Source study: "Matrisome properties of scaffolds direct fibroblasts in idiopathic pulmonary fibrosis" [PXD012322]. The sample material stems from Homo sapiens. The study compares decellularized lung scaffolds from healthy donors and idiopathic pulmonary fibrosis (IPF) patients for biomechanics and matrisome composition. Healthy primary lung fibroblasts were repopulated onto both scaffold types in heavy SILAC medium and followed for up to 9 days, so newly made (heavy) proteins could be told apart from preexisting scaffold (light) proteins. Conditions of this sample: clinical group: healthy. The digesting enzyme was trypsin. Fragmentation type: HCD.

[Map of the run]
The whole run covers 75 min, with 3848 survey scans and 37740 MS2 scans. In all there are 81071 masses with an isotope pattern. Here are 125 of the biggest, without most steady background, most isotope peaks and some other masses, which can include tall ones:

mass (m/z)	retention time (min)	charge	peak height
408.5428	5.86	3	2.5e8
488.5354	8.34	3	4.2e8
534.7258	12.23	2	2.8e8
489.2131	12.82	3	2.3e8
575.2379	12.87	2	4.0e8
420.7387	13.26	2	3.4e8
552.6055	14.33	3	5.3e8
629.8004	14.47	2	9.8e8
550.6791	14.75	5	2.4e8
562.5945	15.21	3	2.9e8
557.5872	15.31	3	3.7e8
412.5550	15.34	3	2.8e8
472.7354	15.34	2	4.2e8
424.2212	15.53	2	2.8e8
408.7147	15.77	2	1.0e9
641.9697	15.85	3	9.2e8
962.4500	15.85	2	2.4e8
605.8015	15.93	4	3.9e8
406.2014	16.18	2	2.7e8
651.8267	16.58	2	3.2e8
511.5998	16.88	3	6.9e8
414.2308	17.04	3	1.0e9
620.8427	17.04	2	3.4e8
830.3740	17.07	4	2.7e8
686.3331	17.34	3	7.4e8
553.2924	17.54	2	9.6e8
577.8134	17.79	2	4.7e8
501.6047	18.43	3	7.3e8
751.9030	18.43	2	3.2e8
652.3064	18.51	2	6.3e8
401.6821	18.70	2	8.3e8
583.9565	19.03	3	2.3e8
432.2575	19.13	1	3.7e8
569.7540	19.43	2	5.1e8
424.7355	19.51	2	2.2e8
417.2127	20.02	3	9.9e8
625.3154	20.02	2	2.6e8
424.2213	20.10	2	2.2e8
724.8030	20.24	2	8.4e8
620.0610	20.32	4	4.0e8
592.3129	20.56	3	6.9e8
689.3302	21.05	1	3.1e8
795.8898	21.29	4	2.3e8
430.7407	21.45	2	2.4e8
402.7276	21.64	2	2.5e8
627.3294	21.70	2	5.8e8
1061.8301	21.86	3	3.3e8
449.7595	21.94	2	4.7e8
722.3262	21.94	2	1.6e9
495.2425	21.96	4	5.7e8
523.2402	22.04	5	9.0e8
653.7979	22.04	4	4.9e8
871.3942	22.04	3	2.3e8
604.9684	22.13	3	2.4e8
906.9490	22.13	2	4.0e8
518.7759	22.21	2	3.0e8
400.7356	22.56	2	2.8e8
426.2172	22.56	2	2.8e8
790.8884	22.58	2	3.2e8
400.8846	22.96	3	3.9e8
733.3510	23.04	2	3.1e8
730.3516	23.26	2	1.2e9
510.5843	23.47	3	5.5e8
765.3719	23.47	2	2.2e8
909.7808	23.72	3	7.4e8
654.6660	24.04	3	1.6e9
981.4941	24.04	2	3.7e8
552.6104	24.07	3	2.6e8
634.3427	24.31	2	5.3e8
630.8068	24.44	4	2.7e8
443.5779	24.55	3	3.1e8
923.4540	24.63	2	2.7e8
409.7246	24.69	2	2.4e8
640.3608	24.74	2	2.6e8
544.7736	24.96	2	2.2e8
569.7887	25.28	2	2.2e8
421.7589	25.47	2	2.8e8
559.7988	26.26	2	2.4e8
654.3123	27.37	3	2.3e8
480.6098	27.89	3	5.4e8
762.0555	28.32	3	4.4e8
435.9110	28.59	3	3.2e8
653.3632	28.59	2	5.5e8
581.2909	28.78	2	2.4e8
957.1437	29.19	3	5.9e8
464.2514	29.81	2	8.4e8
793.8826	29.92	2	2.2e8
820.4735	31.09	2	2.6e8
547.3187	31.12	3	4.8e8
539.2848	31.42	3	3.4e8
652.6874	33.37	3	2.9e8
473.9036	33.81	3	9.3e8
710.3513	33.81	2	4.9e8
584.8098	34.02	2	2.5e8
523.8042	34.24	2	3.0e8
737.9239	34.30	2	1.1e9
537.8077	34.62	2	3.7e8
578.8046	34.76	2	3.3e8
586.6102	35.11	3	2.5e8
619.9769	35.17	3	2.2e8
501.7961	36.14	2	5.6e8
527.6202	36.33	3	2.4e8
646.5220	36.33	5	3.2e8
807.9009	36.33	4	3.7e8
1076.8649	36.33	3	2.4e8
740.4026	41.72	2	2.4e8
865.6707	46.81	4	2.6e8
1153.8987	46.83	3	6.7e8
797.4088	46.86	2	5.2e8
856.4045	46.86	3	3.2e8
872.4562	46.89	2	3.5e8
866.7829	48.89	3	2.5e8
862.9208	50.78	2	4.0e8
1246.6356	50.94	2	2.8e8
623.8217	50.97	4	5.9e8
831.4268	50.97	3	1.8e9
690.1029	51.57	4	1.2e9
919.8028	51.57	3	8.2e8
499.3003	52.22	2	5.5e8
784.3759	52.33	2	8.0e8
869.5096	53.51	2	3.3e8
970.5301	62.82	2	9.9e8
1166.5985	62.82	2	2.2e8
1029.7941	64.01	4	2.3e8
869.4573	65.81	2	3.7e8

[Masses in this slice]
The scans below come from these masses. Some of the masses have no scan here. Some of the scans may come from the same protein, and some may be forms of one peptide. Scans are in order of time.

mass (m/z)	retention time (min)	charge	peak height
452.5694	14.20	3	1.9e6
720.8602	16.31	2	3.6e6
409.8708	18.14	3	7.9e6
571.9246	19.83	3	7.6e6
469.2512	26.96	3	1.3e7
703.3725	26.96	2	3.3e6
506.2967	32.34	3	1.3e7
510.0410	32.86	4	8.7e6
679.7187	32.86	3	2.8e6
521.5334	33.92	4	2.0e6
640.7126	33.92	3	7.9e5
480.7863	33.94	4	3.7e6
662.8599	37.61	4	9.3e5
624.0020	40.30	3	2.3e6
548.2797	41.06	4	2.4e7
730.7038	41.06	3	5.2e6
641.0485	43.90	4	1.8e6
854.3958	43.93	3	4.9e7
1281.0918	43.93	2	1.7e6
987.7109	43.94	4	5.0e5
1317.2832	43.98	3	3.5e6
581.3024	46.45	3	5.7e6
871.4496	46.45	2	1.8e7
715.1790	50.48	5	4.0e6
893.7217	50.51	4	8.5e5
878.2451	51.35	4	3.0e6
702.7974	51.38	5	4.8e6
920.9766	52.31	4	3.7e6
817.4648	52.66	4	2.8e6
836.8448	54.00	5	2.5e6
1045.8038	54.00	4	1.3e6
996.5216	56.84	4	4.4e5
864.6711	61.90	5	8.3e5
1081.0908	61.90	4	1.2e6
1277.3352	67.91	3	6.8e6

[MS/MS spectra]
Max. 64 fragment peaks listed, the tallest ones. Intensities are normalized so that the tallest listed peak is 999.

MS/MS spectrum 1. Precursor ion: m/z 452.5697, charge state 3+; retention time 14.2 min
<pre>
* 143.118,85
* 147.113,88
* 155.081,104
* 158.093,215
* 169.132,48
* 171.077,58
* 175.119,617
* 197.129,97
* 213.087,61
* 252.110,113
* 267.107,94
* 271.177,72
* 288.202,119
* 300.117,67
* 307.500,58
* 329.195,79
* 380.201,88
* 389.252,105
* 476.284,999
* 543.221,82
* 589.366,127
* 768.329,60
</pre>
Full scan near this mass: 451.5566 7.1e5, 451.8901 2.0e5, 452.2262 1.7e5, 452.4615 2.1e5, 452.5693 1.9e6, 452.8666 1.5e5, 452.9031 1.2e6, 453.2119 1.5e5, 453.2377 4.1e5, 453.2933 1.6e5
Labelled peaks:
ion	m/z
y1-NH3	158.093
y1	175.119
internal NH	252.110
internal HE	267.107
y2-NH3	271.177
y2	288.202
b3	380.201
y3	389.252
y4	476.284
y5	589.366
Peptide matches: {"KNHEEEISTLR": "very strong"}
Protein: Keratin, type I cytoskeletal 19 (KRT19, P08727) (or a close relative)

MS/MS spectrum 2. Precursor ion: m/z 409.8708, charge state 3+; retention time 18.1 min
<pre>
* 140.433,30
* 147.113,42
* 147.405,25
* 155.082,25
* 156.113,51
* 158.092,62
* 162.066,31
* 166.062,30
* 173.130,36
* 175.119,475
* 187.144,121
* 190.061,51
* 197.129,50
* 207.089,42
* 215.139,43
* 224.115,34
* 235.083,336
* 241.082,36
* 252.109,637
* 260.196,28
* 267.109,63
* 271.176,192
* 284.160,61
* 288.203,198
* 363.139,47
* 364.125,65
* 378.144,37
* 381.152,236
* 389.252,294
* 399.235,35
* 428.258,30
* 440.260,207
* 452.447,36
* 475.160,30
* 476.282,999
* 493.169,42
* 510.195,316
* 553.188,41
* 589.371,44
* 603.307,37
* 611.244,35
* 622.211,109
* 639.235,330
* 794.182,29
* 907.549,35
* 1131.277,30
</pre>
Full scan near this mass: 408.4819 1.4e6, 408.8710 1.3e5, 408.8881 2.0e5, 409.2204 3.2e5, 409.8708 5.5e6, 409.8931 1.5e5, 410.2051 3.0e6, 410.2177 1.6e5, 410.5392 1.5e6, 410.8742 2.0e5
Compared with scan 1, the neutral mass is about 128.10 Da lighter. Recurring here: that scan's y1, y2, y3, y4 and y5. Shifted by that mass: scan 1's b3 to 252.109 (b2 here).
Labelled peaks:
ion	m/z
y1-NH3	158.092
y1	175.119
internal TL-CO	187.144
internal TL-H2O	197.129
internal TL	215.139
a2	224.115
b2-NH3	235.083
b2	252.109
internal HE	267.109
y2-NH3	271.176
y2	288.203
b3-H2O	363.139
b3-NH3	364.125
b3	381.152
y3	389.252
y4	476.282
b4-NH3	493.169
b4	510.195
y5	589.371
a5	611.244
b5-NH3	622.211
b5	639.235
Peptide matches: {"NHEEEISTLR": "very strong"}
Protein: Keratin, type I cytoskeletal 19 (KRT19, P08727) (or a close relative)

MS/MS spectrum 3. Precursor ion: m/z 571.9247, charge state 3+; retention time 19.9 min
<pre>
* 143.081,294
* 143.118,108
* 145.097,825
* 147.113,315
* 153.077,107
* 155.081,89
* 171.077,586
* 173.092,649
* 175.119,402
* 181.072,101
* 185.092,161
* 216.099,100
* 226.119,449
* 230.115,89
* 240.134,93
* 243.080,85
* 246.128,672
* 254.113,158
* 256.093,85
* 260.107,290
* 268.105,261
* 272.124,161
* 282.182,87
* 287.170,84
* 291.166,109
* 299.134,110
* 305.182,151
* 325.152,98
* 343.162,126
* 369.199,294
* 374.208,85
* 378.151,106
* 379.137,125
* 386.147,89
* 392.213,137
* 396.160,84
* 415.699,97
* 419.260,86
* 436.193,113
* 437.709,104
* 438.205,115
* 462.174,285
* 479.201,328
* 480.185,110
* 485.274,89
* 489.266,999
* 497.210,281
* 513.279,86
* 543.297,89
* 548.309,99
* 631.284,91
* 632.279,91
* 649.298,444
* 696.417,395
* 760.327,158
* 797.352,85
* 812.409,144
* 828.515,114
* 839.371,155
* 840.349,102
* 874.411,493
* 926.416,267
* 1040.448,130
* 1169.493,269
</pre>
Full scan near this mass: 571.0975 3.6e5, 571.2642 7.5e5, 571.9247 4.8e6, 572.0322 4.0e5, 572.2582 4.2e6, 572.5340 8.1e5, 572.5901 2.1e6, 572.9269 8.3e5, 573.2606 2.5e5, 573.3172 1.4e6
Labelled peaks:
ion	m/z
a2	145.097
y1	147.113
b2-H2O	155.081
b2	173.092
y3	291.166
y4	419.260
y5	548.309
y7	839.371
y9	1040.448
y10	1169.493
Peptide matches: {"TAVC[+57.0215]IENSC[+57.0215]MEKGSK": "very strong"}
Protein: Periostin (POSTN, Q15063)

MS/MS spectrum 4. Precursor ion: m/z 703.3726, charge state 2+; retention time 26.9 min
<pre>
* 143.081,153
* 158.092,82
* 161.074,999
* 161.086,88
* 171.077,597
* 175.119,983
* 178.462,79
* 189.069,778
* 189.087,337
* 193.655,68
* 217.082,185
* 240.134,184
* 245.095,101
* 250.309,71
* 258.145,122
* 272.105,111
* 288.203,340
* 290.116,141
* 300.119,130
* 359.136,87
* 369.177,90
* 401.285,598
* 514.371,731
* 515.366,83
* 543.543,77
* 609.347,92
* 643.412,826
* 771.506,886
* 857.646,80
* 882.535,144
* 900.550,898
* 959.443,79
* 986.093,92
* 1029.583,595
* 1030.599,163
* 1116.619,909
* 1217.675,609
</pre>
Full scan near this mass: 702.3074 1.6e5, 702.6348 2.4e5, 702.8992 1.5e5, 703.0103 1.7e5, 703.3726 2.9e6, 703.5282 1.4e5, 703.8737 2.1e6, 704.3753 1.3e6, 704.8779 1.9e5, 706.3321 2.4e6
Labelled peaks:
ion	m/z
y1-NH3	158.092
a2	161.074
internal TS-H2O	171.077
y1	175.119
b2	189.069
internal TS	189.087
internal SE	217.082
internal EK-H2O	240.134
internal EK	258.145
b3-H2O	272.105
y2	288.203
b3	290.116
b4-H2O	359.136
y3	401.285
y4	514.371
y10++	609.347
y5	643.412
y6	771.506
y7-H2O	882.535
y7	900.550
y8	1029.583
y9	1116.619
y10	1217.675
Peptide matches: {"GMTSEEKEILIR": "very strong"}
Protein: Periostin (POSTN, Q15063)

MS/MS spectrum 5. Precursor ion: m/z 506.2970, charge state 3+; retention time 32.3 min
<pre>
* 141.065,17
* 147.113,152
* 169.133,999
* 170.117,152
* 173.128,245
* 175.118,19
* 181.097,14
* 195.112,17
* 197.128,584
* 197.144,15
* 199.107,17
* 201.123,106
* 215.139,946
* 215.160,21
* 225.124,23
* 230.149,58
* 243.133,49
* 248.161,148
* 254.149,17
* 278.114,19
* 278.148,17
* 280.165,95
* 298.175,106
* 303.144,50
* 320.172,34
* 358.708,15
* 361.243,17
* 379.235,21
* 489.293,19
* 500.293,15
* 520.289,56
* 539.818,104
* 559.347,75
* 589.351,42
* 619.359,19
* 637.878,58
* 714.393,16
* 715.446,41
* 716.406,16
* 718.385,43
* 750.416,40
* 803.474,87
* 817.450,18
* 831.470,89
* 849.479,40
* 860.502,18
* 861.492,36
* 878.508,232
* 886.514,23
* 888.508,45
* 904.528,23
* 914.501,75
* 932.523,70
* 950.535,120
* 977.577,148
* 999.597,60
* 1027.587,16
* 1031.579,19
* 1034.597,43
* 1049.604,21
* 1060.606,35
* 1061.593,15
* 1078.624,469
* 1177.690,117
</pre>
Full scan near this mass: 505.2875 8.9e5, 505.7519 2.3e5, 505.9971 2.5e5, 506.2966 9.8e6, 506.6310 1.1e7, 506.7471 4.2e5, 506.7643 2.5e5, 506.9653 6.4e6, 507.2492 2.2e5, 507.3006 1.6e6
Labelled peaks:
ion	m/z
y1	147.113
internal PV-CO	169.133
internal VT-CO	173.128
internal PT-H2O	181.097
internal PV	197.128
internal PT	199.107
internal VT	201.123
a2	215.139
b2-H2O	225.124
y2-H2O	230.149
b2	243.133
y2	248.161
internal PVT-H2O	280.165
internal PVT	298.175
internal YR	320.172
y3	361.243
y8++	489.293
precursor-H2O+++	500.293
internal TVYR	520.289
y9++	539.818
y5	559.347
y10++	589.351
y11++	637.878
y6	715.446
internal PVTVYR	716.406
y7-H2O	860.502
y7	878.508
y8	977.577
y9-H2O	1060.606
y9-NH3	1061.593
y9	1078.624
y10	1177.690
Peptide matches: {"EIPVTVYRPTLTK": "very strong"}
Protein: a variant or close relative of Periostin (POSTN, Q15063)

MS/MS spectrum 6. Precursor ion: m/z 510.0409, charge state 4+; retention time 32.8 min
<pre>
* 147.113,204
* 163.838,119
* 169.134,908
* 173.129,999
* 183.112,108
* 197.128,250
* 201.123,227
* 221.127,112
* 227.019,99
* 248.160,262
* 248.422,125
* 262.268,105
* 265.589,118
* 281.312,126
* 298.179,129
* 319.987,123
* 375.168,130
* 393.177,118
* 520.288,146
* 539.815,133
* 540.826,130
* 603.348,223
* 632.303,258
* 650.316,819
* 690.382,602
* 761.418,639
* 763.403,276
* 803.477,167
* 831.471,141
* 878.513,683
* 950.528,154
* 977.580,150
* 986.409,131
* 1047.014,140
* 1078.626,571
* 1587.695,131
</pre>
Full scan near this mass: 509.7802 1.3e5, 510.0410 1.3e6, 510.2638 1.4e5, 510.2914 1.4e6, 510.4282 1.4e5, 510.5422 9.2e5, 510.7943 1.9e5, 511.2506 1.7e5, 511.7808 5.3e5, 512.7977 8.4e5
Against scan 5, this peptide measures about 520.27 Da heavier. Shared peaks include that scan's y1, y2, y7, y8, y9 and y9++. Shifted by that mass: that scan's b2 to 763.403 (b7 here).
Labelled peaks:
ion	m/z
y1	147.113
y2	248.160
internal PVT	298.179
b4-H2O	375.168
b4	393.177
internal TVYR	520.288
y9++	539.815
b6-H2O	632.303
b6	650.316
b7	763.403
y7	878.513
y8	977.580
y9	1078.626
Peptide matches: {"GSTFKEIPVTVYRPTLTK": "strong"}
Protein: a variant or close relative of Periostin (POSTN, Q15063)

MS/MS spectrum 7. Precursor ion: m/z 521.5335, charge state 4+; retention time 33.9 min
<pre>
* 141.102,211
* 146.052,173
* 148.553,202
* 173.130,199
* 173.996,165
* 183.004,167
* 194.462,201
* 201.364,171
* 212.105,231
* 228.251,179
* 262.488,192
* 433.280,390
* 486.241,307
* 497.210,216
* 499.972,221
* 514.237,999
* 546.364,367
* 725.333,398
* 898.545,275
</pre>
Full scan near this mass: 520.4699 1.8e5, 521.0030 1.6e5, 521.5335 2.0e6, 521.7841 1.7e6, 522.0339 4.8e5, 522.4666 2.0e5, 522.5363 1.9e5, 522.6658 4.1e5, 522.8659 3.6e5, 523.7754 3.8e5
Labelled peaks:
ion	m/z
internal PN	212.105
y4	433.280
a5	486.241
b5-NH3	497.210
b5	514.237
y5	546.364
b7	725.333
y8-NH3	898.545
Peptide matches: {"GRDQGPNVC[+57.0215]ALQQILGTKK": "weak"}
Protein: Periostin (POSTN, Q15063), if the peptide is right

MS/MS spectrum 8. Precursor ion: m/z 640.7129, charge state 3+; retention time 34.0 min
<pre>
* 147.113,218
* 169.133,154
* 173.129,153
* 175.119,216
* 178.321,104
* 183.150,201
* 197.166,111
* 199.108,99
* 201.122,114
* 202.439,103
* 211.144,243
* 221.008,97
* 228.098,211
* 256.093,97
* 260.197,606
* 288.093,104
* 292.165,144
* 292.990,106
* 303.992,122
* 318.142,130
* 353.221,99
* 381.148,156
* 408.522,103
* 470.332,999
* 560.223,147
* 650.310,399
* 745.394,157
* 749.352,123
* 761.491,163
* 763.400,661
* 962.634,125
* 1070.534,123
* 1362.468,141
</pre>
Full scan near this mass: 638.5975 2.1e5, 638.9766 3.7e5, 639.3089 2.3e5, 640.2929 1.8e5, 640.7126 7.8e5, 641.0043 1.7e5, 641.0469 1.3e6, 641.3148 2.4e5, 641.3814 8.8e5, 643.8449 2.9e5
Labelled peaks:
ion	m/z
y1	147.113
internal VT-CO	173.129
internal IP-CO	183.150
internal VT	201.122
internal IP	211.144
b3-H2O	228.098
y2	260.197
internal YK	292.165
y4	470.332
b6	650.310
b7-H2O	745.394
y6	761.491
b7	763.400
Peptide matches: {"GSTFKEIPVTVYKPIIK": "strong"}
Protein: a variant or close relative of Periostin (POSTN, Q15063)

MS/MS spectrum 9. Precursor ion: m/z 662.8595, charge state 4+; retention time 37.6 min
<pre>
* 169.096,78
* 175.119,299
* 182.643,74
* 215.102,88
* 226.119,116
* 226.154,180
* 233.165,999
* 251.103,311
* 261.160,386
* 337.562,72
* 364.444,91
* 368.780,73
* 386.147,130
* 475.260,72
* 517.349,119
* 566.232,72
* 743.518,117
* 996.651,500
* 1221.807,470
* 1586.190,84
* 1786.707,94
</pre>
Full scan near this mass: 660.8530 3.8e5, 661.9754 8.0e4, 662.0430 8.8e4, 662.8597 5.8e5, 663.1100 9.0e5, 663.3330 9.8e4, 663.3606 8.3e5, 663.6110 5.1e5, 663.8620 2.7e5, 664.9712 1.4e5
Labelled peaks:
ion	m/z
y1	175.119
internal VD	215.102
internal PQ	226.119
internal PK	226.154
a2	233.165
internal YS	251.103
b2	261.160
b4	475.260
y4	517.349
y6	743.518
y9	996.651
y11	1221.807
Peptide matches: {"FIVDYSETSPQC[+57.0215]PKPGVILLTKR": "strong"}
Protein: C-C motif chemokine 18 (CCL18, P55774)

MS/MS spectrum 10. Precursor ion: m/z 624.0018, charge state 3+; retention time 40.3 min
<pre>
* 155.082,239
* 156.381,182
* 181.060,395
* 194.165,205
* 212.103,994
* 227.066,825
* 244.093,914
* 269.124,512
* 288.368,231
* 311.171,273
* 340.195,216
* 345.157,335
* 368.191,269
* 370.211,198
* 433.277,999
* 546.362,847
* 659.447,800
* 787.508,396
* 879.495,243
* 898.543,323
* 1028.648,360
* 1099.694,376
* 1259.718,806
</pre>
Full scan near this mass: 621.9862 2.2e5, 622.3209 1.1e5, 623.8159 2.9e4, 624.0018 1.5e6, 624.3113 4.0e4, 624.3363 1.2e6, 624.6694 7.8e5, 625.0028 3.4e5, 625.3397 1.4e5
Labelled peaks:
ion	m/z
internal GP	155.082
internal PN	212.103
b2-NH3	227.066
b2	244.093
internal GPN	269.124
internal PNV	311.171
internal C[+57.0215]AL	345.157
internal GPNV	368.191
internal LQQ	370.211
y4	433.277
y5	546.362
y6	659.447
y7	787.508
y8-NH3	898.543
y9	1028.648
y10	1099.694
y11	1259.718
Peptide matches: {"DQGPNVC[+57.0215]ALQQILGTKK": "very strong"}
Protein: Periostin (POSTN, Q15063)

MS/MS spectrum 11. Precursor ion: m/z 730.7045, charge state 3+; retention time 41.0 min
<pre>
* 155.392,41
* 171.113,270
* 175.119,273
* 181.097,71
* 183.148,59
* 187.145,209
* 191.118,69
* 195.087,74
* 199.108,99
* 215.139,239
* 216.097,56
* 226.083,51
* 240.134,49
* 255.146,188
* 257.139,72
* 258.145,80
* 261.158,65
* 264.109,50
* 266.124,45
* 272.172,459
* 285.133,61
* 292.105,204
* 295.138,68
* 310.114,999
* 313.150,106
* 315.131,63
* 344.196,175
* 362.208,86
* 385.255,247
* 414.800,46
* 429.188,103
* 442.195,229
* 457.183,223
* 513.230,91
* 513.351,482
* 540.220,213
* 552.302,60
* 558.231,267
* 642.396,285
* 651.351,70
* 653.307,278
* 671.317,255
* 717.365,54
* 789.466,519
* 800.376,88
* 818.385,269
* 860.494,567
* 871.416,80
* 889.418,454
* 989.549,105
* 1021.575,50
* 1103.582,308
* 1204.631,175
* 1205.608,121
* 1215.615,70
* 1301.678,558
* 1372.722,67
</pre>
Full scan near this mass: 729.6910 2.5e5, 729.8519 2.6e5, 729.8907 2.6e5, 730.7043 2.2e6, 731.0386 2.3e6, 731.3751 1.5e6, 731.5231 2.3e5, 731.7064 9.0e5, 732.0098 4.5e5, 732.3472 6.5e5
Labelled peaks:
ion	m/z
internal PT-CO	171.113
y1	175.119
internal PT-H2O	181.097
internal TL-CO	187.145
internal GH	195.087
internal PT	199.108
internal TL	215.139
internal TN	216.097
internal EK-H2O	240.134
y2-NH3	255.146
internal HF-CO	257.139
internal EK	258.145
internal LF	261.158
y2	272.172
internal HF	285.133
b3-H2O	292.105
internal PTN-H2O	295.138
b3	310.114
internal PTN	313.150
internal NEA	315.131
internal FTL-H2O	344.196
internal FTL	362.208
y3	385.255
a4	429.188
internal PTNE	442.195
b4	457.183
internal PTNEA	513.230
y4	513.351
b5-H2O	540.220
y9++	552.302
b5	558.231
y5	642.396
y11++	651.351
b6-H2O	653.307
b6	671.317
y6	789.466
b7-H2O	800.376
b7	818.385
y7	860.494
b8-H2O	871.416
b8	889.418
y8	989.549
y9	1103.582
y10	1204.631
y11	1301.678
y12	1372.722
Peptide matches: {"DGHFTLFAPTNEAFEKLPR": "very strong"}
Protein: Periostin (POSTN, Q15063)

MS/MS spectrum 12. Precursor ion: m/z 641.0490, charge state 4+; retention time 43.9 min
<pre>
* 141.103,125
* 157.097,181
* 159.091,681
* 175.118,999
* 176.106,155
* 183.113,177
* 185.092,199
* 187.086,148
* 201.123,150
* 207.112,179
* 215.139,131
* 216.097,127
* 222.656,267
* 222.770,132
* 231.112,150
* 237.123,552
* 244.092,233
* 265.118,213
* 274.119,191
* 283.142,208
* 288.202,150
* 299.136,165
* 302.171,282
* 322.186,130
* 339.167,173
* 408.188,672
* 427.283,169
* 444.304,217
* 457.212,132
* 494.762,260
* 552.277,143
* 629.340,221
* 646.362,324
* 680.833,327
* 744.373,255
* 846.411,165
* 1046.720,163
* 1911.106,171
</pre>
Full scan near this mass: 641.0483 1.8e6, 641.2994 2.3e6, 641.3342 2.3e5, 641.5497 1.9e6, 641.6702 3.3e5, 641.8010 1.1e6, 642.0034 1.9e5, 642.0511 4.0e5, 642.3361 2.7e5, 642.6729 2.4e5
Labelled peaks:
ion	m/z
internal PS-CO	157.097
immonium W	159.091
y1	175.118
internal PS	185.092
internal NE-CO	216.097
y3++	222.656
internal TY-CO	237.123
internal NE	244.092
internal TY	265.118
b3-H2O	274.119
internal PSN	299.136
y3-NH3	427.283
y3	444.304
y8++	494.762
y9++	552.277
y5-NH3	629.340
y5	646.362
y11++	680.833
Peptide matches: {"GSFTYFAPSNEAWDNLDSDIRR": "strong"}
Protein: Periostin (POSTN, Q15063)

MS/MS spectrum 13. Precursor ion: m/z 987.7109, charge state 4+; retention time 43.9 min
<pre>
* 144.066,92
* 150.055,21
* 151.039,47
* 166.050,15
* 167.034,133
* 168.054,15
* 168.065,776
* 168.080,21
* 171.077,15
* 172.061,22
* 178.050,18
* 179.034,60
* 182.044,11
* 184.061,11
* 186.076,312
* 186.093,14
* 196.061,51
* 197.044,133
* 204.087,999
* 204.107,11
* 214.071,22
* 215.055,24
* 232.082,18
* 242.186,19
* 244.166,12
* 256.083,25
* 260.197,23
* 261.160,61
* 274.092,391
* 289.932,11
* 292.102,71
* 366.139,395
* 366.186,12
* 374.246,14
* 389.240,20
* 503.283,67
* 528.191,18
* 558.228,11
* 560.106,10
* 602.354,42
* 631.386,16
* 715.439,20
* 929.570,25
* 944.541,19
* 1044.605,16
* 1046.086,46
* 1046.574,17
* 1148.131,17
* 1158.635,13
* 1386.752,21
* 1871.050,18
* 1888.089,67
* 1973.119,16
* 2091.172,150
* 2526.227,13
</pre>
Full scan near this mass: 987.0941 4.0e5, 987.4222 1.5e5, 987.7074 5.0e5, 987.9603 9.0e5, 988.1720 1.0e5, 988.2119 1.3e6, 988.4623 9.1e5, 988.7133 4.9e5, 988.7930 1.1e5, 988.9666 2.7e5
Labelled peaks:
ion	m/z
ox HexNAc fragment	144.066
ox HexNAc-2H2O	168.065
ox HexNAc-H2O	186.076
ox HexNAc	204.087
y2-H2O	242.186
y2	260.197
b2	261.160
ox NeuAc-H2O	274.092
ox NeuAc	292.102
ox HexHexNAc	366.139
b3	374.246
y3	389.240
y4	503.283
ox Hex2HexNAc	528.191
y5	602.354
b5	631.386
y6	715.439
y8	929.570
Y0++	944.541
y9	1044.605
Y1++	1046.086
y10	1158.635
y12	1386.752
Y0	1888.089
Y1	2091.172
Peptide matches: {"IFLKEVNDTLLVNELK with an N-glycan of about 2060 Da, composition not settled": "strong"}
Protein: Periostin (POSTN, Q15063)

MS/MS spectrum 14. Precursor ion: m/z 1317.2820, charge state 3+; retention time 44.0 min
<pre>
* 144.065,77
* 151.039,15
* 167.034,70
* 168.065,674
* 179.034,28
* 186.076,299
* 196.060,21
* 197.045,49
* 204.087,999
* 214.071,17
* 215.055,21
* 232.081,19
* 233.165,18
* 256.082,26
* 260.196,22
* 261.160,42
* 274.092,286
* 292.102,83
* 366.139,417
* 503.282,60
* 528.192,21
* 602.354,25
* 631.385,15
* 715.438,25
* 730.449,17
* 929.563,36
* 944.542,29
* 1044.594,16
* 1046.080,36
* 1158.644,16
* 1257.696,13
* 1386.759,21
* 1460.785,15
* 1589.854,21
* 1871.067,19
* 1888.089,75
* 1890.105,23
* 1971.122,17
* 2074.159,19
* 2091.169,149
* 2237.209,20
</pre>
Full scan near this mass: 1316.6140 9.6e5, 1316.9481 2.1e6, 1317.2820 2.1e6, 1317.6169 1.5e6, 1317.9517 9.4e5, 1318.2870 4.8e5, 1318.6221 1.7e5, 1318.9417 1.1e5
Labelled peaks:
ion	m/z
ox HexNAc fragment	144.065
ox HexNAc-2H2O	168.065
ox HexNAc-H2O	186.076
ox HexNAc	204.087
a2	233.165
y2	260.196
b2	261.160
ox NeuAc-H2O	274.092
ox NeuAc	292.102
ox HexHexNAc	366.139
y4	503.282
ox Hex2HexNAc	528.192
y5	602.354
b5	631.385
y6	715.438
b6	730.449
y8	929.563
Y0++	944.542
y9	1044.594
Y1++	1046.080
y10	1158.644
y11	1257.696
y12	1386.759
Y0	1888.089
Y1	2091.169
Y1+Fuc	2237.209
Peptide matches: {"IFLKEVN[+2059.7349]DTLLVNELK with an M+2 precursor": "strong"}
Protein: Periostin (POSTN, Q15063)

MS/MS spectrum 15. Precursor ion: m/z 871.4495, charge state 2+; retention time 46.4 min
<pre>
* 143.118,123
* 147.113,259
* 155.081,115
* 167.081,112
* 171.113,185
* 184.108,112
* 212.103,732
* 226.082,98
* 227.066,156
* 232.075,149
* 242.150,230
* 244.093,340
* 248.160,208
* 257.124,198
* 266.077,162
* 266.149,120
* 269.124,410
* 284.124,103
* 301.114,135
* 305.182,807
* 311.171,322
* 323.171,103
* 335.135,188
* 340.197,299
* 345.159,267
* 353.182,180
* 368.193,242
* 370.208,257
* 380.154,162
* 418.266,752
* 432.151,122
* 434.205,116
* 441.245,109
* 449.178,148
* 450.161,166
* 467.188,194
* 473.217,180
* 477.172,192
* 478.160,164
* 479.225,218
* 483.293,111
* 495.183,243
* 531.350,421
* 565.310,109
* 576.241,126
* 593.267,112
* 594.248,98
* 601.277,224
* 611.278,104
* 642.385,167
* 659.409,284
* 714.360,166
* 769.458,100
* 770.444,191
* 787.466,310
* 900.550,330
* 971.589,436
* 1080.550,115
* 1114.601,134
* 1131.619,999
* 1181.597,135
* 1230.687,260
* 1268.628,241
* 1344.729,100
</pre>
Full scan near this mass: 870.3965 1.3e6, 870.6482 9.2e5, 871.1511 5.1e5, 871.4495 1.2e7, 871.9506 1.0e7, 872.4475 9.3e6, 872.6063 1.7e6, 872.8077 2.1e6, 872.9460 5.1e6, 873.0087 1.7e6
Relative to scan 10, the neutral mass is about 128.10 Da lighter. Recurring here: scan 10's b2. Shifted by that mass: that scan's y4 to 305.182 (y3 here), y5 to 418.266 (y4 here), y6 to 531.350 (y5 here), y7 to 659.409 (y6 here), y9 to 900.550 (y8 here).
Labelled peaks:
ion	m/z
internal LG-CO	143.118
y1	147.113
internal GP	155.081
internal LG	171.113
internal PN-CO	184.108
internal PN	212.103
b2-H2O	226.082
b2-NH3	227.066
internal C[+57.0215]A	232.075
internal LQ	242.150
b2	244.093
y2	248.160
internal QQ	257.124
internal GPN	269.124
b3	301.114
y3	305.182
internal PNV	311.171
internal C[+57.0215]AL	345.159
internal GPNV	368.193
internal LQQ	370.208
b4-H2O	380.154
y4	418.266
internal ALQQ	441.245
internal C[+57.0215]ALQ	473.217
internal LQQI	483.293
b5-NH3	495.183
y5	531.350
b6-H2O	593.267
b6-NH3	594.248
b6	611.278
y6-NH3	642.385
y6	659.409
y7-H2O	769.458
y7-NH3	770.444
y7	787.466
y8	900.550
y9	971.589
y10-NH3	1114.601
y10	1131.619
y11	1230.687
y12	1344.729
Peptide matches: {"DQGPNVC[+57.0215]ALQQILGTK": "very strong"}
Protein: Periostin (POSTN, Q15063)

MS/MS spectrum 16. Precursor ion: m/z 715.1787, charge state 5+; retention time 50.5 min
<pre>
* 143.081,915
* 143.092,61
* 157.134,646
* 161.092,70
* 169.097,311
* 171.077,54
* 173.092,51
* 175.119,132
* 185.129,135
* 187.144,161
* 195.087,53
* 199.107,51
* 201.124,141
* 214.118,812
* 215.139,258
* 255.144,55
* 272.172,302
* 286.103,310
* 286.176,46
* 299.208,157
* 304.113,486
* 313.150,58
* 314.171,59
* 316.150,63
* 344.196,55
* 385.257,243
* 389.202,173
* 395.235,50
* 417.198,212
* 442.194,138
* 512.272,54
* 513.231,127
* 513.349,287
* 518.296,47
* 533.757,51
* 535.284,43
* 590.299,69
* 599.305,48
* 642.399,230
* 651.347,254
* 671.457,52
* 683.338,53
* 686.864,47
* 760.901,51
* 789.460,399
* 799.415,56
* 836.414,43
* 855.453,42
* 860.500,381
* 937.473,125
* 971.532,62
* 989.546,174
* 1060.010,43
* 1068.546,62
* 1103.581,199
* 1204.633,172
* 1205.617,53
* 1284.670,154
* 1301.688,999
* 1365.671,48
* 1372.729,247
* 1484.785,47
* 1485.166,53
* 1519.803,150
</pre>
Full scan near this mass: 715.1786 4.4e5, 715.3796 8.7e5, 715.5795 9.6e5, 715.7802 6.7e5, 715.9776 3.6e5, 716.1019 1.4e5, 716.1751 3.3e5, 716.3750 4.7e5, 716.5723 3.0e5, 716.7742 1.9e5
Compared with scan 11, this peptide measures about 1381.77 Da heavier. Shared peaks include that scan's y6, y7, y8, y9, y10, y11, y11++ and y12.
Labelled peaks:
ion	m/z
b2	143.081
internal AI-CO	157.134
internal AP	169.097
y1	175.119
internal AI	185.129
internal IT-CO	187.144
internal GH	195.087
internal PT	199.107
b3	214.118
internal IT	215.139
y2-NH3	255.144
y2	272.172
internal TSD-H2O	286.103
internal AIT	286.176
internal TSD	304.113
internal PTN	313.150
internal LEA	314.171
internal SDI	316.150
y3	385.257
y6++	395.235
internal ITSD	417.198
internal PTNE	442.194
internal PTNEA	513.231
y4	513.349
internal FEKL	518.296
y5	642.399
y11++	651.347
y12++	686.864
y6	789.460
y7	860.500
y8-H2O	971.532
y8	989.546
y9	1103.581
y10	1204.633
y11-NH3	1284.670
y11	1301.688
y12	1372.729
y13	1519.803
Peptide matches: {"AAAITSDILEALGRDGHFTLFAPTNEAFEKLPR": "strong"}
Protein: Periostin (POSTN, Q15063)

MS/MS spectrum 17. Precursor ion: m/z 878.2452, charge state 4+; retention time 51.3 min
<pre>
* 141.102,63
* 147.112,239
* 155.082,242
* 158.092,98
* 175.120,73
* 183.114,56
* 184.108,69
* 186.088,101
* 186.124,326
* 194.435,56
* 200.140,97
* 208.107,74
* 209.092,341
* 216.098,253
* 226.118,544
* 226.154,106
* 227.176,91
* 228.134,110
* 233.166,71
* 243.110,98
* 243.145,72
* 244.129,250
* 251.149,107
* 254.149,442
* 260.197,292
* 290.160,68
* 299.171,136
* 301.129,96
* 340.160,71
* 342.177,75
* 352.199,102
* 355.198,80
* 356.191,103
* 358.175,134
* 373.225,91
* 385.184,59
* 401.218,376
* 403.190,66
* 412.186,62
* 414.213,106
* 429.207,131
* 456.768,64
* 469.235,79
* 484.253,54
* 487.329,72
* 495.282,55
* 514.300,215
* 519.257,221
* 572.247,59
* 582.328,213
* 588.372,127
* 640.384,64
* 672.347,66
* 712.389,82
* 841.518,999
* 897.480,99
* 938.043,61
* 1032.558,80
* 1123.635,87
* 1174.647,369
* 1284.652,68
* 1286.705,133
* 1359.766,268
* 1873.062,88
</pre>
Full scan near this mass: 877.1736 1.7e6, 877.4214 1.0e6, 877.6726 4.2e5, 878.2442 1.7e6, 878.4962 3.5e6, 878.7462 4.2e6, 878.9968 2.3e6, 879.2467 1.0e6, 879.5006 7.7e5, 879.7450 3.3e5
Labelled peaks:
ion	m/z
y1	147.112
internal PG	155.082
internal NA-CO	158.092
internal NA	186.088
internal GK	186.124
internal NI-CO	200.140
internal TN	216.098
b2-H2O	226.118
internal II	227.176
internal NI	228.134
internal QN	243.110
internal KN	243.145
b2	244.129
internal HL	251.149
internal PGV	254.149
y2	260.197
internal NAL	299.171
internal YH	301.129
b3-H2O	340.160
internal HLT	352.199
internal TPGV	355.198
internal LQN	356.191
b3	358.175
internal PGVF	401.218
b4-NH3	412.186
internal LYH	414.213
b4	429.207
y4	487.329
internal PGVFI	514.300
internal PGVTNI	582.328
y5	588.372
b12++	712.389
y8	841.518
b8	897.480
b10	1123.635
y11	1174.647
b11	1286.705
y13	1359.766
y18	1873.062
Peptide matches: {"DKNALQNIILYHLTPGVFIGKGFEPGVTNILK": "strong"}
Protein: Periostin (POSTN, Q15063)

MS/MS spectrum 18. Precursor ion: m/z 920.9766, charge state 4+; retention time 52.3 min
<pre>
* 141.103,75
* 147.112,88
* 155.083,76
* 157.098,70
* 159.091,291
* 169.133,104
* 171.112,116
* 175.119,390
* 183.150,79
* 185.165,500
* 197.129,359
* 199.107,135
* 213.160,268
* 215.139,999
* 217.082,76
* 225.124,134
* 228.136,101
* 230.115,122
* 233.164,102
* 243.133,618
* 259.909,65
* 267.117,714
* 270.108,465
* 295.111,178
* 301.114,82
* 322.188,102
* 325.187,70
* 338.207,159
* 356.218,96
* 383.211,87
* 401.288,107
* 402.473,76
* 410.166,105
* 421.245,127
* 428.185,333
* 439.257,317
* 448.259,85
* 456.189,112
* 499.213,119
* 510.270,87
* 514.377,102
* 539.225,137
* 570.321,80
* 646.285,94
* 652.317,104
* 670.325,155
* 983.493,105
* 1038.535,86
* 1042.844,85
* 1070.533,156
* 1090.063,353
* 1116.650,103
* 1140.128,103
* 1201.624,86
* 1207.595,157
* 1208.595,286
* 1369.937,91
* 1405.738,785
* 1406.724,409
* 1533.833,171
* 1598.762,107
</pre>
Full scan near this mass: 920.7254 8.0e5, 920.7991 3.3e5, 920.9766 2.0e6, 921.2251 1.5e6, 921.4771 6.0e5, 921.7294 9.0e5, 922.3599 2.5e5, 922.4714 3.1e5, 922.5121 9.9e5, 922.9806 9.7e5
Labelled peaks:
ion	m/z
immonium W	159.091
y1	175.119
a2	215.139
b2-H2O	225.124
b2	243.133
internal PGD	270.108
internal NDA	301.114
b3-H2O	338.207
b3	356.218
y3	401.288
b4-H2O	439.257
internal PGDW	456.189
internal PTNDA	499.213
y4	514.377
internal PTNDAF	646.285
internal PGDWTL	670.325
y19++	1090.063
y12	1405.738
y13	1533.833
Peptide matches: {"ELLTQPGDWTLFVPTNDAFKGMTSEEKEILIR with an M+2 precursor": "strong"}
Protein: Periostin (POSTN, Q15063)

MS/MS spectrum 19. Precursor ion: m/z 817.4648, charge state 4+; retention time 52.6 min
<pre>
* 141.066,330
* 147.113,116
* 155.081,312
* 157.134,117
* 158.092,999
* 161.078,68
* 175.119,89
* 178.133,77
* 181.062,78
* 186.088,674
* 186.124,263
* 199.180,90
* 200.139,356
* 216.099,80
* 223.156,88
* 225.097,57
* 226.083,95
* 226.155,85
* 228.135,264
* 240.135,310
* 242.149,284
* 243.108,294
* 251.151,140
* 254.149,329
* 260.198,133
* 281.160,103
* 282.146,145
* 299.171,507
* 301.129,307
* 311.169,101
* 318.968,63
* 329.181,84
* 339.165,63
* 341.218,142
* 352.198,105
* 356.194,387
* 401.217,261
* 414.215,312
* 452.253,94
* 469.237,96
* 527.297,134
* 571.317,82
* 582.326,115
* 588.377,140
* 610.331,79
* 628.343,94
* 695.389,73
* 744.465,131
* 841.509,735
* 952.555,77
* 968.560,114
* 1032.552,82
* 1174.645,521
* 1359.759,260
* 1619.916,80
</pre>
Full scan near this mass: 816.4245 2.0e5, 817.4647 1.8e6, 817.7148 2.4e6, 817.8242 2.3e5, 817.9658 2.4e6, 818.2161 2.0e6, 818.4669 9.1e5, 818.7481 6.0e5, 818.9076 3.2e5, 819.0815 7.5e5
Relative to scan 17, the neutral mass is about 243.12 Da lighter. The peaks in common include scan 17's y1, y2, y5, y8, y11 and y13. Moved by the same mass: scan 17's b4 to 186.088 (b2 here).
Labelled peaks:
ion	m/z
y1	147.113
internal PG	155.081
a2	158.092
b2	186.088
internal GK	186.124
internal NI-CO	200.139
internal TN	216.099
internal HL-CO	223.156
internal NI	228.135
internal LQ	242.149
internal QN	243.108
internal HL	251.151
internal PGV	254.149
y2	260.198
b3-H2O	281.160
b3-NH3	282.146
b3	299.171
internal YH	301.129
internal TNI-H2O	311.169
internal TNI	329.181
internal NII	341.218
internal HLT	352.198
internal LQN	356.194
internal PGVF	401.217
internal LYH	414.215
internal PGVTN	469.237
internal ILYH	527.297
internal PGVTNI	582.326
y5	588.377
y7	744.465
y8	841.509
y9-H2O	952.555
y11	1174.645
y13	1359.759
y15	1619.916
Peptide matches: {"NALQNIILYHLTPGVFIGKGFEPGVTNILK": "strong"}
Protein: Periostin (POSTN, Q15063)

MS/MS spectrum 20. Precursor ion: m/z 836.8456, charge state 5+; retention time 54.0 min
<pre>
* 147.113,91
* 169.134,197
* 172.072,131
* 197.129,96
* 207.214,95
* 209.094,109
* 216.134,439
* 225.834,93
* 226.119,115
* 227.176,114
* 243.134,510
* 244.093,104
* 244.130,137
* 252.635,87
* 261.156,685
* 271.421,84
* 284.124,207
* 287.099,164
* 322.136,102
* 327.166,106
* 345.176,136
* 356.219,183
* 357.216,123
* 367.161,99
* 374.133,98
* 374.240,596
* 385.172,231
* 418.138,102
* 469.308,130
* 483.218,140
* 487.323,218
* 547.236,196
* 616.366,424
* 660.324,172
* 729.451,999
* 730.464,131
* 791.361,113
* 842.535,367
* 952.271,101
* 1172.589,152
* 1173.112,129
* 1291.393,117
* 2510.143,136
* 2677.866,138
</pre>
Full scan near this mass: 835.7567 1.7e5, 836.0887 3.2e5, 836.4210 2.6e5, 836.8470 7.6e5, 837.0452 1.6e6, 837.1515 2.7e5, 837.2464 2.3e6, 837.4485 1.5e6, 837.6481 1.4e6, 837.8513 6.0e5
Labelled peaks:
ion	m/z
y1	147.113
internal PV-CO	169.134
internal NG	172.072
internal PV	197.129
b2	216.134
internal LL	227.176
internal LE	243.134
internal DQ	244.093
y2-NH3	244.130
y2	261.156
internal PAD	284.124
internal GND	287.099
b3-H2O	327.166
b3	345.176
internal LLE	356.219
y3-NH3	357.216
y3	374.240
internal PADT	385.172
internal PVGND	483.218
y4	487.323
b5	547.236
y5	616.366
b6	660.324
y6	729.451
b7	791.361
y7	842.535
Peptide matches: {"SKESDIMTTNGVIHVVDKLLYPADTPVGNDQLLEILNK": "strong"}
Protein: Periostin (POSTN, Q15063)

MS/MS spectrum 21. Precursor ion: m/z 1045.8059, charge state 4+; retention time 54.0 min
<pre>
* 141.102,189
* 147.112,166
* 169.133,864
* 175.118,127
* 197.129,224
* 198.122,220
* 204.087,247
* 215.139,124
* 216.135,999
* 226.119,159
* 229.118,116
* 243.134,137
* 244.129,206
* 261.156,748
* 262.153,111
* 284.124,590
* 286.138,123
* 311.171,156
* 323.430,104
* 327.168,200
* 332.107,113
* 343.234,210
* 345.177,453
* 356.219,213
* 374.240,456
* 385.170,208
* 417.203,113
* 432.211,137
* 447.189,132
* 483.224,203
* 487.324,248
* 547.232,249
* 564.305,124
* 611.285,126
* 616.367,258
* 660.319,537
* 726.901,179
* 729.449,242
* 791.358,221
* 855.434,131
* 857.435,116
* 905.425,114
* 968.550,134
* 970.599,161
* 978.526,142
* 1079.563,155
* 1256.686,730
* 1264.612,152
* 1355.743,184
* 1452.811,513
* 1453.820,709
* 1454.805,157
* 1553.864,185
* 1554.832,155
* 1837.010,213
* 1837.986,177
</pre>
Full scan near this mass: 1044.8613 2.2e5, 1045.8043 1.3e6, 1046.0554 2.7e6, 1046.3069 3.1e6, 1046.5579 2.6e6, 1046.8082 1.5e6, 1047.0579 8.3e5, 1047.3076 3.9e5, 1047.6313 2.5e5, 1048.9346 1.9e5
Same neutral mass as scan 20, at another charge and at about the same time. Recurring here: scan 20's b6, b7, y1, y2, y3, y4, y5 and y6.
Labelled peaks:
ion	m/z
y1	147.112
internal PV-CO	169.133
internal PV	197.129
b2-H2O	198.122
internal LE-CO	215.139
b2	216.135
internal DI	229.118
internal LE	243.134
y2-NH3	244.129
y2	261.156
internal PAD	284.124
b3-H2O	327.168
internal ESD	332.107
b3	345.177
y6-H2O++	356.219
y3	374.240
internal PADT	385.170
b4	432.211
internal SDIM	447.189
y4	487.324
b5	547.232
y5	616.367
b6	660.319
y13++	726.901
y6	729.449
b7	791.358
b17-NH3++	905.425
y8	970.599
y11	1256.686
y12	1355.743
y13	1452.811
y13 isotope	1453.820
y14	1553.864
Peptide matches: {"SKESDIMTTNGVIHVVDKLLYPADTPVGNDQLLEILNK": "strong"}
Protein: Periostin (POSTN, Q15063)

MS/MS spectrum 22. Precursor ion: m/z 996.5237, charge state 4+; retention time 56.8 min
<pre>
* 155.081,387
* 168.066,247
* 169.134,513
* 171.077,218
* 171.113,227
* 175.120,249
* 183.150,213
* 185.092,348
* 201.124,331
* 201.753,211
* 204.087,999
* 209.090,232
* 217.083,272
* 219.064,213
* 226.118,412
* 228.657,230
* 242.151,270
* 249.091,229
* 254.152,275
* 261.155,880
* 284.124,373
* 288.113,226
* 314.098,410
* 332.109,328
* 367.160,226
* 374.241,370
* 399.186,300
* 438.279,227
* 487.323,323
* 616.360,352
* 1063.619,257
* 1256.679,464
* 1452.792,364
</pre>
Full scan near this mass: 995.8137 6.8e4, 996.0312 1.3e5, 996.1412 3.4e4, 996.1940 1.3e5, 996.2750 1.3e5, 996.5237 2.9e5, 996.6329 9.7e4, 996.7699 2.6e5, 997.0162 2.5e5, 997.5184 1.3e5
Labelled peaks:
ion	m/z
b2	217.083
y2	261.155
internal PAD	284.124
b3-H2O	314.098
b3	332.109
y3	374.241
y4	487.323
y5	616.360
y11	1256.679
y13	1452.792
Peptide matches: {"ESDIM[+15.9949]TTNGVIHVVDKLLYPADTPVGNDQLLEILNK with an M+2 precursor": "very weak", "ESDIMTTNGVIHVVDKLLYP[+15.9949]ADTPVGNDQLLEILNK with an M+2 precursor": "very weak"}
The peaks do not settle the modification site.
Protein: Periostin (POSTN, Q15063), if the peptide is right

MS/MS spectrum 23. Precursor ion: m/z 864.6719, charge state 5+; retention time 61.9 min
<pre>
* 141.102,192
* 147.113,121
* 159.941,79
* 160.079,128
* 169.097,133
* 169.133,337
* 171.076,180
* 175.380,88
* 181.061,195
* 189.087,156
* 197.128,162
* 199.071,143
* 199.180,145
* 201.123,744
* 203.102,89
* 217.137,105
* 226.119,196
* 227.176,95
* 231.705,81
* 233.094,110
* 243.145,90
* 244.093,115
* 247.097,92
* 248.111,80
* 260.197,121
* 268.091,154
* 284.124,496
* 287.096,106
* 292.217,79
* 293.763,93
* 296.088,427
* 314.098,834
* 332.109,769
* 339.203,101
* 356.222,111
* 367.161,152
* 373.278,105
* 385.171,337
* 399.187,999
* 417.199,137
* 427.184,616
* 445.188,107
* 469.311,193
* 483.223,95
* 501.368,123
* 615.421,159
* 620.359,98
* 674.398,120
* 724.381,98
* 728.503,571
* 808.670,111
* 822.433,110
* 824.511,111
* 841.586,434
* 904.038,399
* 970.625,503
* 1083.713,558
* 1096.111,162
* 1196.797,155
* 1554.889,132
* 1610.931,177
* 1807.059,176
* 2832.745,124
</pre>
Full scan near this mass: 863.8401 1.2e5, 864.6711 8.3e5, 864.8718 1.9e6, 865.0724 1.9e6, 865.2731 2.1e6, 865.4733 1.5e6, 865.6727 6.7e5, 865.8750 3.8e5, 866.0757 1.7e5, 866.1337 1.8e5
Labelled peaks:
ion	m/z
internal PA-CO	141.102
y1	147.113
internal PA	169.097
internal PV-CO	169.133
a2	189.087
internal PV	197.128
b2-H2O	199.071
internal LL-CO	199.180
internal TT	203.102
internal LL	227.176
internal MT	233.094
internal NK	243.145
internal DQ	244.093
y2	260.197
internal PAD	284.124
internal GND	287.096
b3-H2O	314.098
b3	332.109
y3	373.278
internal PADT	385.171
a4	417.199
b4-H2O	427.184
b4	445.188
internal ILNK	469.311
internal PVGND	483.223
y4	501.368
y5	615.421
y6	728.503
y7	841.586
y16++	904.038
y8	970.625
y9	1083.713
y20++	1096.111
y10	1196.797
y14	1610.931
y16	1807.059
Peptide matches: {"ESDIMTTNGVIHVVDKLLYPADTPVGNDQLLEILNKLIK": "strong"}
Protein: Periostin (POSTN, Q15063)

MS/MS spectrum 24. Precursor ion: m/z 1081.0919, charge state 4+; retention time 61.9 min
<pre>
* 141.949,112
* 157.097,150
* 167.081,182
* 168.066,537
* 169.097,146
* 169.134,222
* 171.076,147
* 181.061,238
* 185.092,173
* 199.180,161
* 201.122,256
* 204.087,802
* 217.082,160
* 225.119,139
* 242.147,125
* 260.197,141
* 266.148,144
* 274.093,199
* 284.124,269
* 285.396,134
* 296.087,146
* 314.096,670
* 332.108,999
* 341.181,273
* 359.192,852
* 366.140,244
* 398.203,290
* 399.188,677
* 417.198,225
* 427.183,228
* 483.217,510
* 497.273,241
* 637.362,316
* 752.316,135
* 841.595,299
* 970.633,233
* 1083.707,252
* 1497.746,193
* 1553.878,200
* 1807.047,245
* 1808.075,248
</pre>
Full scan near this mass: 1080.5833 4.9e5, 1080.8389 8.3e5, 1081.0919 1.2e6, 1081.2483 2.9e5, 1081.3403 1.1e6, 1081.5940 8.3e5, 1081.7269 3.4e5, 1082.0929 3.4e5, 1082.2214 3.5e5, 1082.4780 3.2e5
Labelled peaks:
ion	m/z
b2	217.082
y2	260.197
internal PAD	284.124
b3-H2O	314.096
b3	332.108
b4-H2O	427.183
internal PVGND	483.217
y7	841.595
y8	970.633
y9	1083.707
y16	1807.047
Peptide matches: {"ESDIMTTNGVIHVVDKLLYPADTPVGNDQLLEILNKLIK with an M+2 precursor": "weak", "ESDIMTTN[+0.9840]GVIHVVDKLLYPADTPVGNDQLLEILNKLIK with an M+1 precursor": "very weak"}
Deamidation and a 13C precursor both add about 1 Da.
Protein: Periostin (POSTN, Q15063), if the peptide is right

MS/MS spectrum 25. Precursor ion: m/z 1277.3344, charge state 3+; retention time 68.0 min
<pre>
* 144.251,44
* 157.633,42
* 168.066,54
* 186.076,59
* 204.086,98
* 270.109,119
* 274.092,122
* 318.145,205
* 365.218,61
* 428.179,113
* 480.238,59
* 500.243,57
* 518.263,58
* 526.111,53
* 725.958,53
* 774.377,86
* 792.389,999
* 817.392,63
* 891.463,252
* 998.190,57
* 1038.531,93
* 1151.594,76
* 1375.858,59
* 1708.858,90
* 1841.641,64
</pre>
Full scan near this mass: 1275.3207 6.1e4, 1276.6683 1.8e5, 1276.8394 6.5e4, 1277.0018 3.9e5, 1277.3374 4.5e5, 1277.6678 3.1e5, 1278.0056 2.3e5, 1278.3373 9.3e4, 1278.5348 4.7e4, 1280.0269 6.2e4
Labelled peaks:
ion	m/z
b3-H2O	318.145
y3	365.218
y4	480.238
y7-H2O	774.377
y7	792.389
y8	891.463
b9	1038.531
y10	1151.594
Peptide matches: {"FSTFLSLLEAADLKELLTQPGDWTLFVPTNDAFK with an M+2 precursor": "weak"}
Protein: Periostin (POSTN, Q15063), if the peptide is right

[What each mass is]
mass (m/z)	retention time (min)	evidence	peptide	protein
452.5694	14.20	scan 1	KNHEEEISTLR	KRT19 (or a close relative)
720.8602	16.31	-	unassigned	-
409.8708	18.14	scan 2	NHEEEISTLR	KRT19 (or a close relative)
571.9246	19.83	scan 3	TAVC[+57.0215]IENSC[+57.0215]MEKGSK	POSTN
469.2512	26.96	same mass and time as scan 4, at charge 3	GMTSEEKEILIR	POSTN
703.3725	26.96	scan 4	GMTSEEKEILIR	POSTN
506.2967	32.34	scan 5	EIPVTVYRPTLTK	a variant or close relative of POSTN
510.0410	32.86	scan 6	GSTFKEIPVTVYRPTLTK	a variant or close relative of POSTN
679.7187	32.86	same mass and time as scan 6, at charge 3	GSTFKEIPVTVYRPTLTK	a variant or close relative of POSTN
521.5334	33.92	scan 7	GRDQGPNVC[+57.0215]ALQQILGTKK (uncertain)	POSTN, if the peptide is right
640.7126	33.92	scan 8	GSTFKEIPVTVYKPIIK	a variant or close relative of POSTN
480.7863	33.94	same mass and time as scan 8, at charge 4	GSTFKEIPVTVYKPIIK	a variant or close relative of POSTN
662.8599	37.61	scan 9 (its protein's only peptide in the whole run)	FIVDYSETSPQC[+57.0215]PKPGVILLTKR	CCL18 (rests on one peptide)
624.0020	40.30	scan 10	DQGPNVC[+57.0215]ALQQILGTKK	POSTN
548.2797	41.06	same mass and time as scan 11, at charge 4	DGHFTLFAPTNEAFEKLPR	POSTN
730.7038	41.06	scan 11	DGHFTLFAPTNEAFEKLPR	POSTN
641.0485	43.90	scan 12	GSFTYFAPSNEAWDNLDSDIRR	POSTN
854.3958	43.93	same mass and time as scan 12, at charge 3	GSFTYFAPSNEAWDNLDSDIRR	POSTN
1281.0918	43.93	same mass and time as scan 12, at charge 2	GSFTYFAPSNEAWDNLDSDIRR	POSTN
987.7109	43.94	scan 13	IFLKEVNDTLLVNELK plus an N-glycan near 2060 Da; its composition is open	POSTN
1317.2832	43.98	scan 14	IFLKEVN[+2059.7349]DTLLVNELK with an M+2 precursor	POSTN
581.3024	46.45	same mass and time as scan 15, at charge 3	DQGPNVC[+57.0215]ALQQILGTK	POSTN
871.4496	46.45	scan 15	DQGPNVC[+57.0215]ALQQILGTK	POSTN
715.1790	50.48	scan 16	AAAITSDILEALGRDGHFTLFAPTNEAFEKLPR	POSTN
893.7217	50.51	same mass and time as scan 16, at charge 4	AAAITSDILEALGRDGHFTLFAPTNEAFEKLPR	POSTN
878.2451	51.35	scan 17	DKNALQNIILYHLTPGVFIGKGFEPGVTNILK	POSTN
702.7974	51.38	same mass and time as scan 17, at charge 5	DKNALQNIILYHLTPGVFIGKGFEPGVTNILK	POSTN
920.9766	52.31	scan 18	ELLTQPGDWTLFVPTNDAFKGMTSEEKEILIR with an M+2 precursor	POSTN
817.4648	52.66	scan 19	NALQNIILYHLTPGVFIGKGFEPGVTNILK	POSTN
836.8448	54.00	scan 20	SKESDIMTTNGVIHVVDKLLYPADTPVGNDQLLEILNK	POSTN
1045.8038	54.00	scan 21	SKESDIMTTNGVIHVVDKLLYPADTPVGNDQLLEILNK	POSTN
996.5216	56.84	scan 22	ESDIM[+15.9949]TTNGVIHVVDKLLYPADTPVGNDQLLEILNK with an M+2 precursor (only a guess)	POSTN, if the peptide is right
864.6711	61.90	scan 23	ESDIMTTNGVIHVVDKLLYPADTPVGNDQLLEILNKLIK	POSTN
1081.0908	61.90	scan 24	ESDIMTTNGVIHVVDKLLYPADTPVGNDQLLEILNKLIK with an M+2 precursor (only a guess)	POSTN, if the peptide is right
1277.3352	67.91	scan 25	FSTFLSLLEAADLKELLTQPGDWTLFVPTNDAFK with an M+2 precursor (uncertain)	POSTN, if the peptide is right

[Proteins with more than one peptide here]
- Scans 1 and 2: 2 peptides of Keratin, type I cytoskeletal 19 (KRT19, P08727). These scans cover residues 216-226 of its 400 residues.
- Scans 3, 4, 5, 6, 8, 10, 11, 12, 13, 14, 15, 16, 17, 18, 19, 20, 21 and 23: 16 peptides of Periostin (POSTN, Q15063) or of its close relatives. Scans 7, 22, 24 and 25 may belong here too.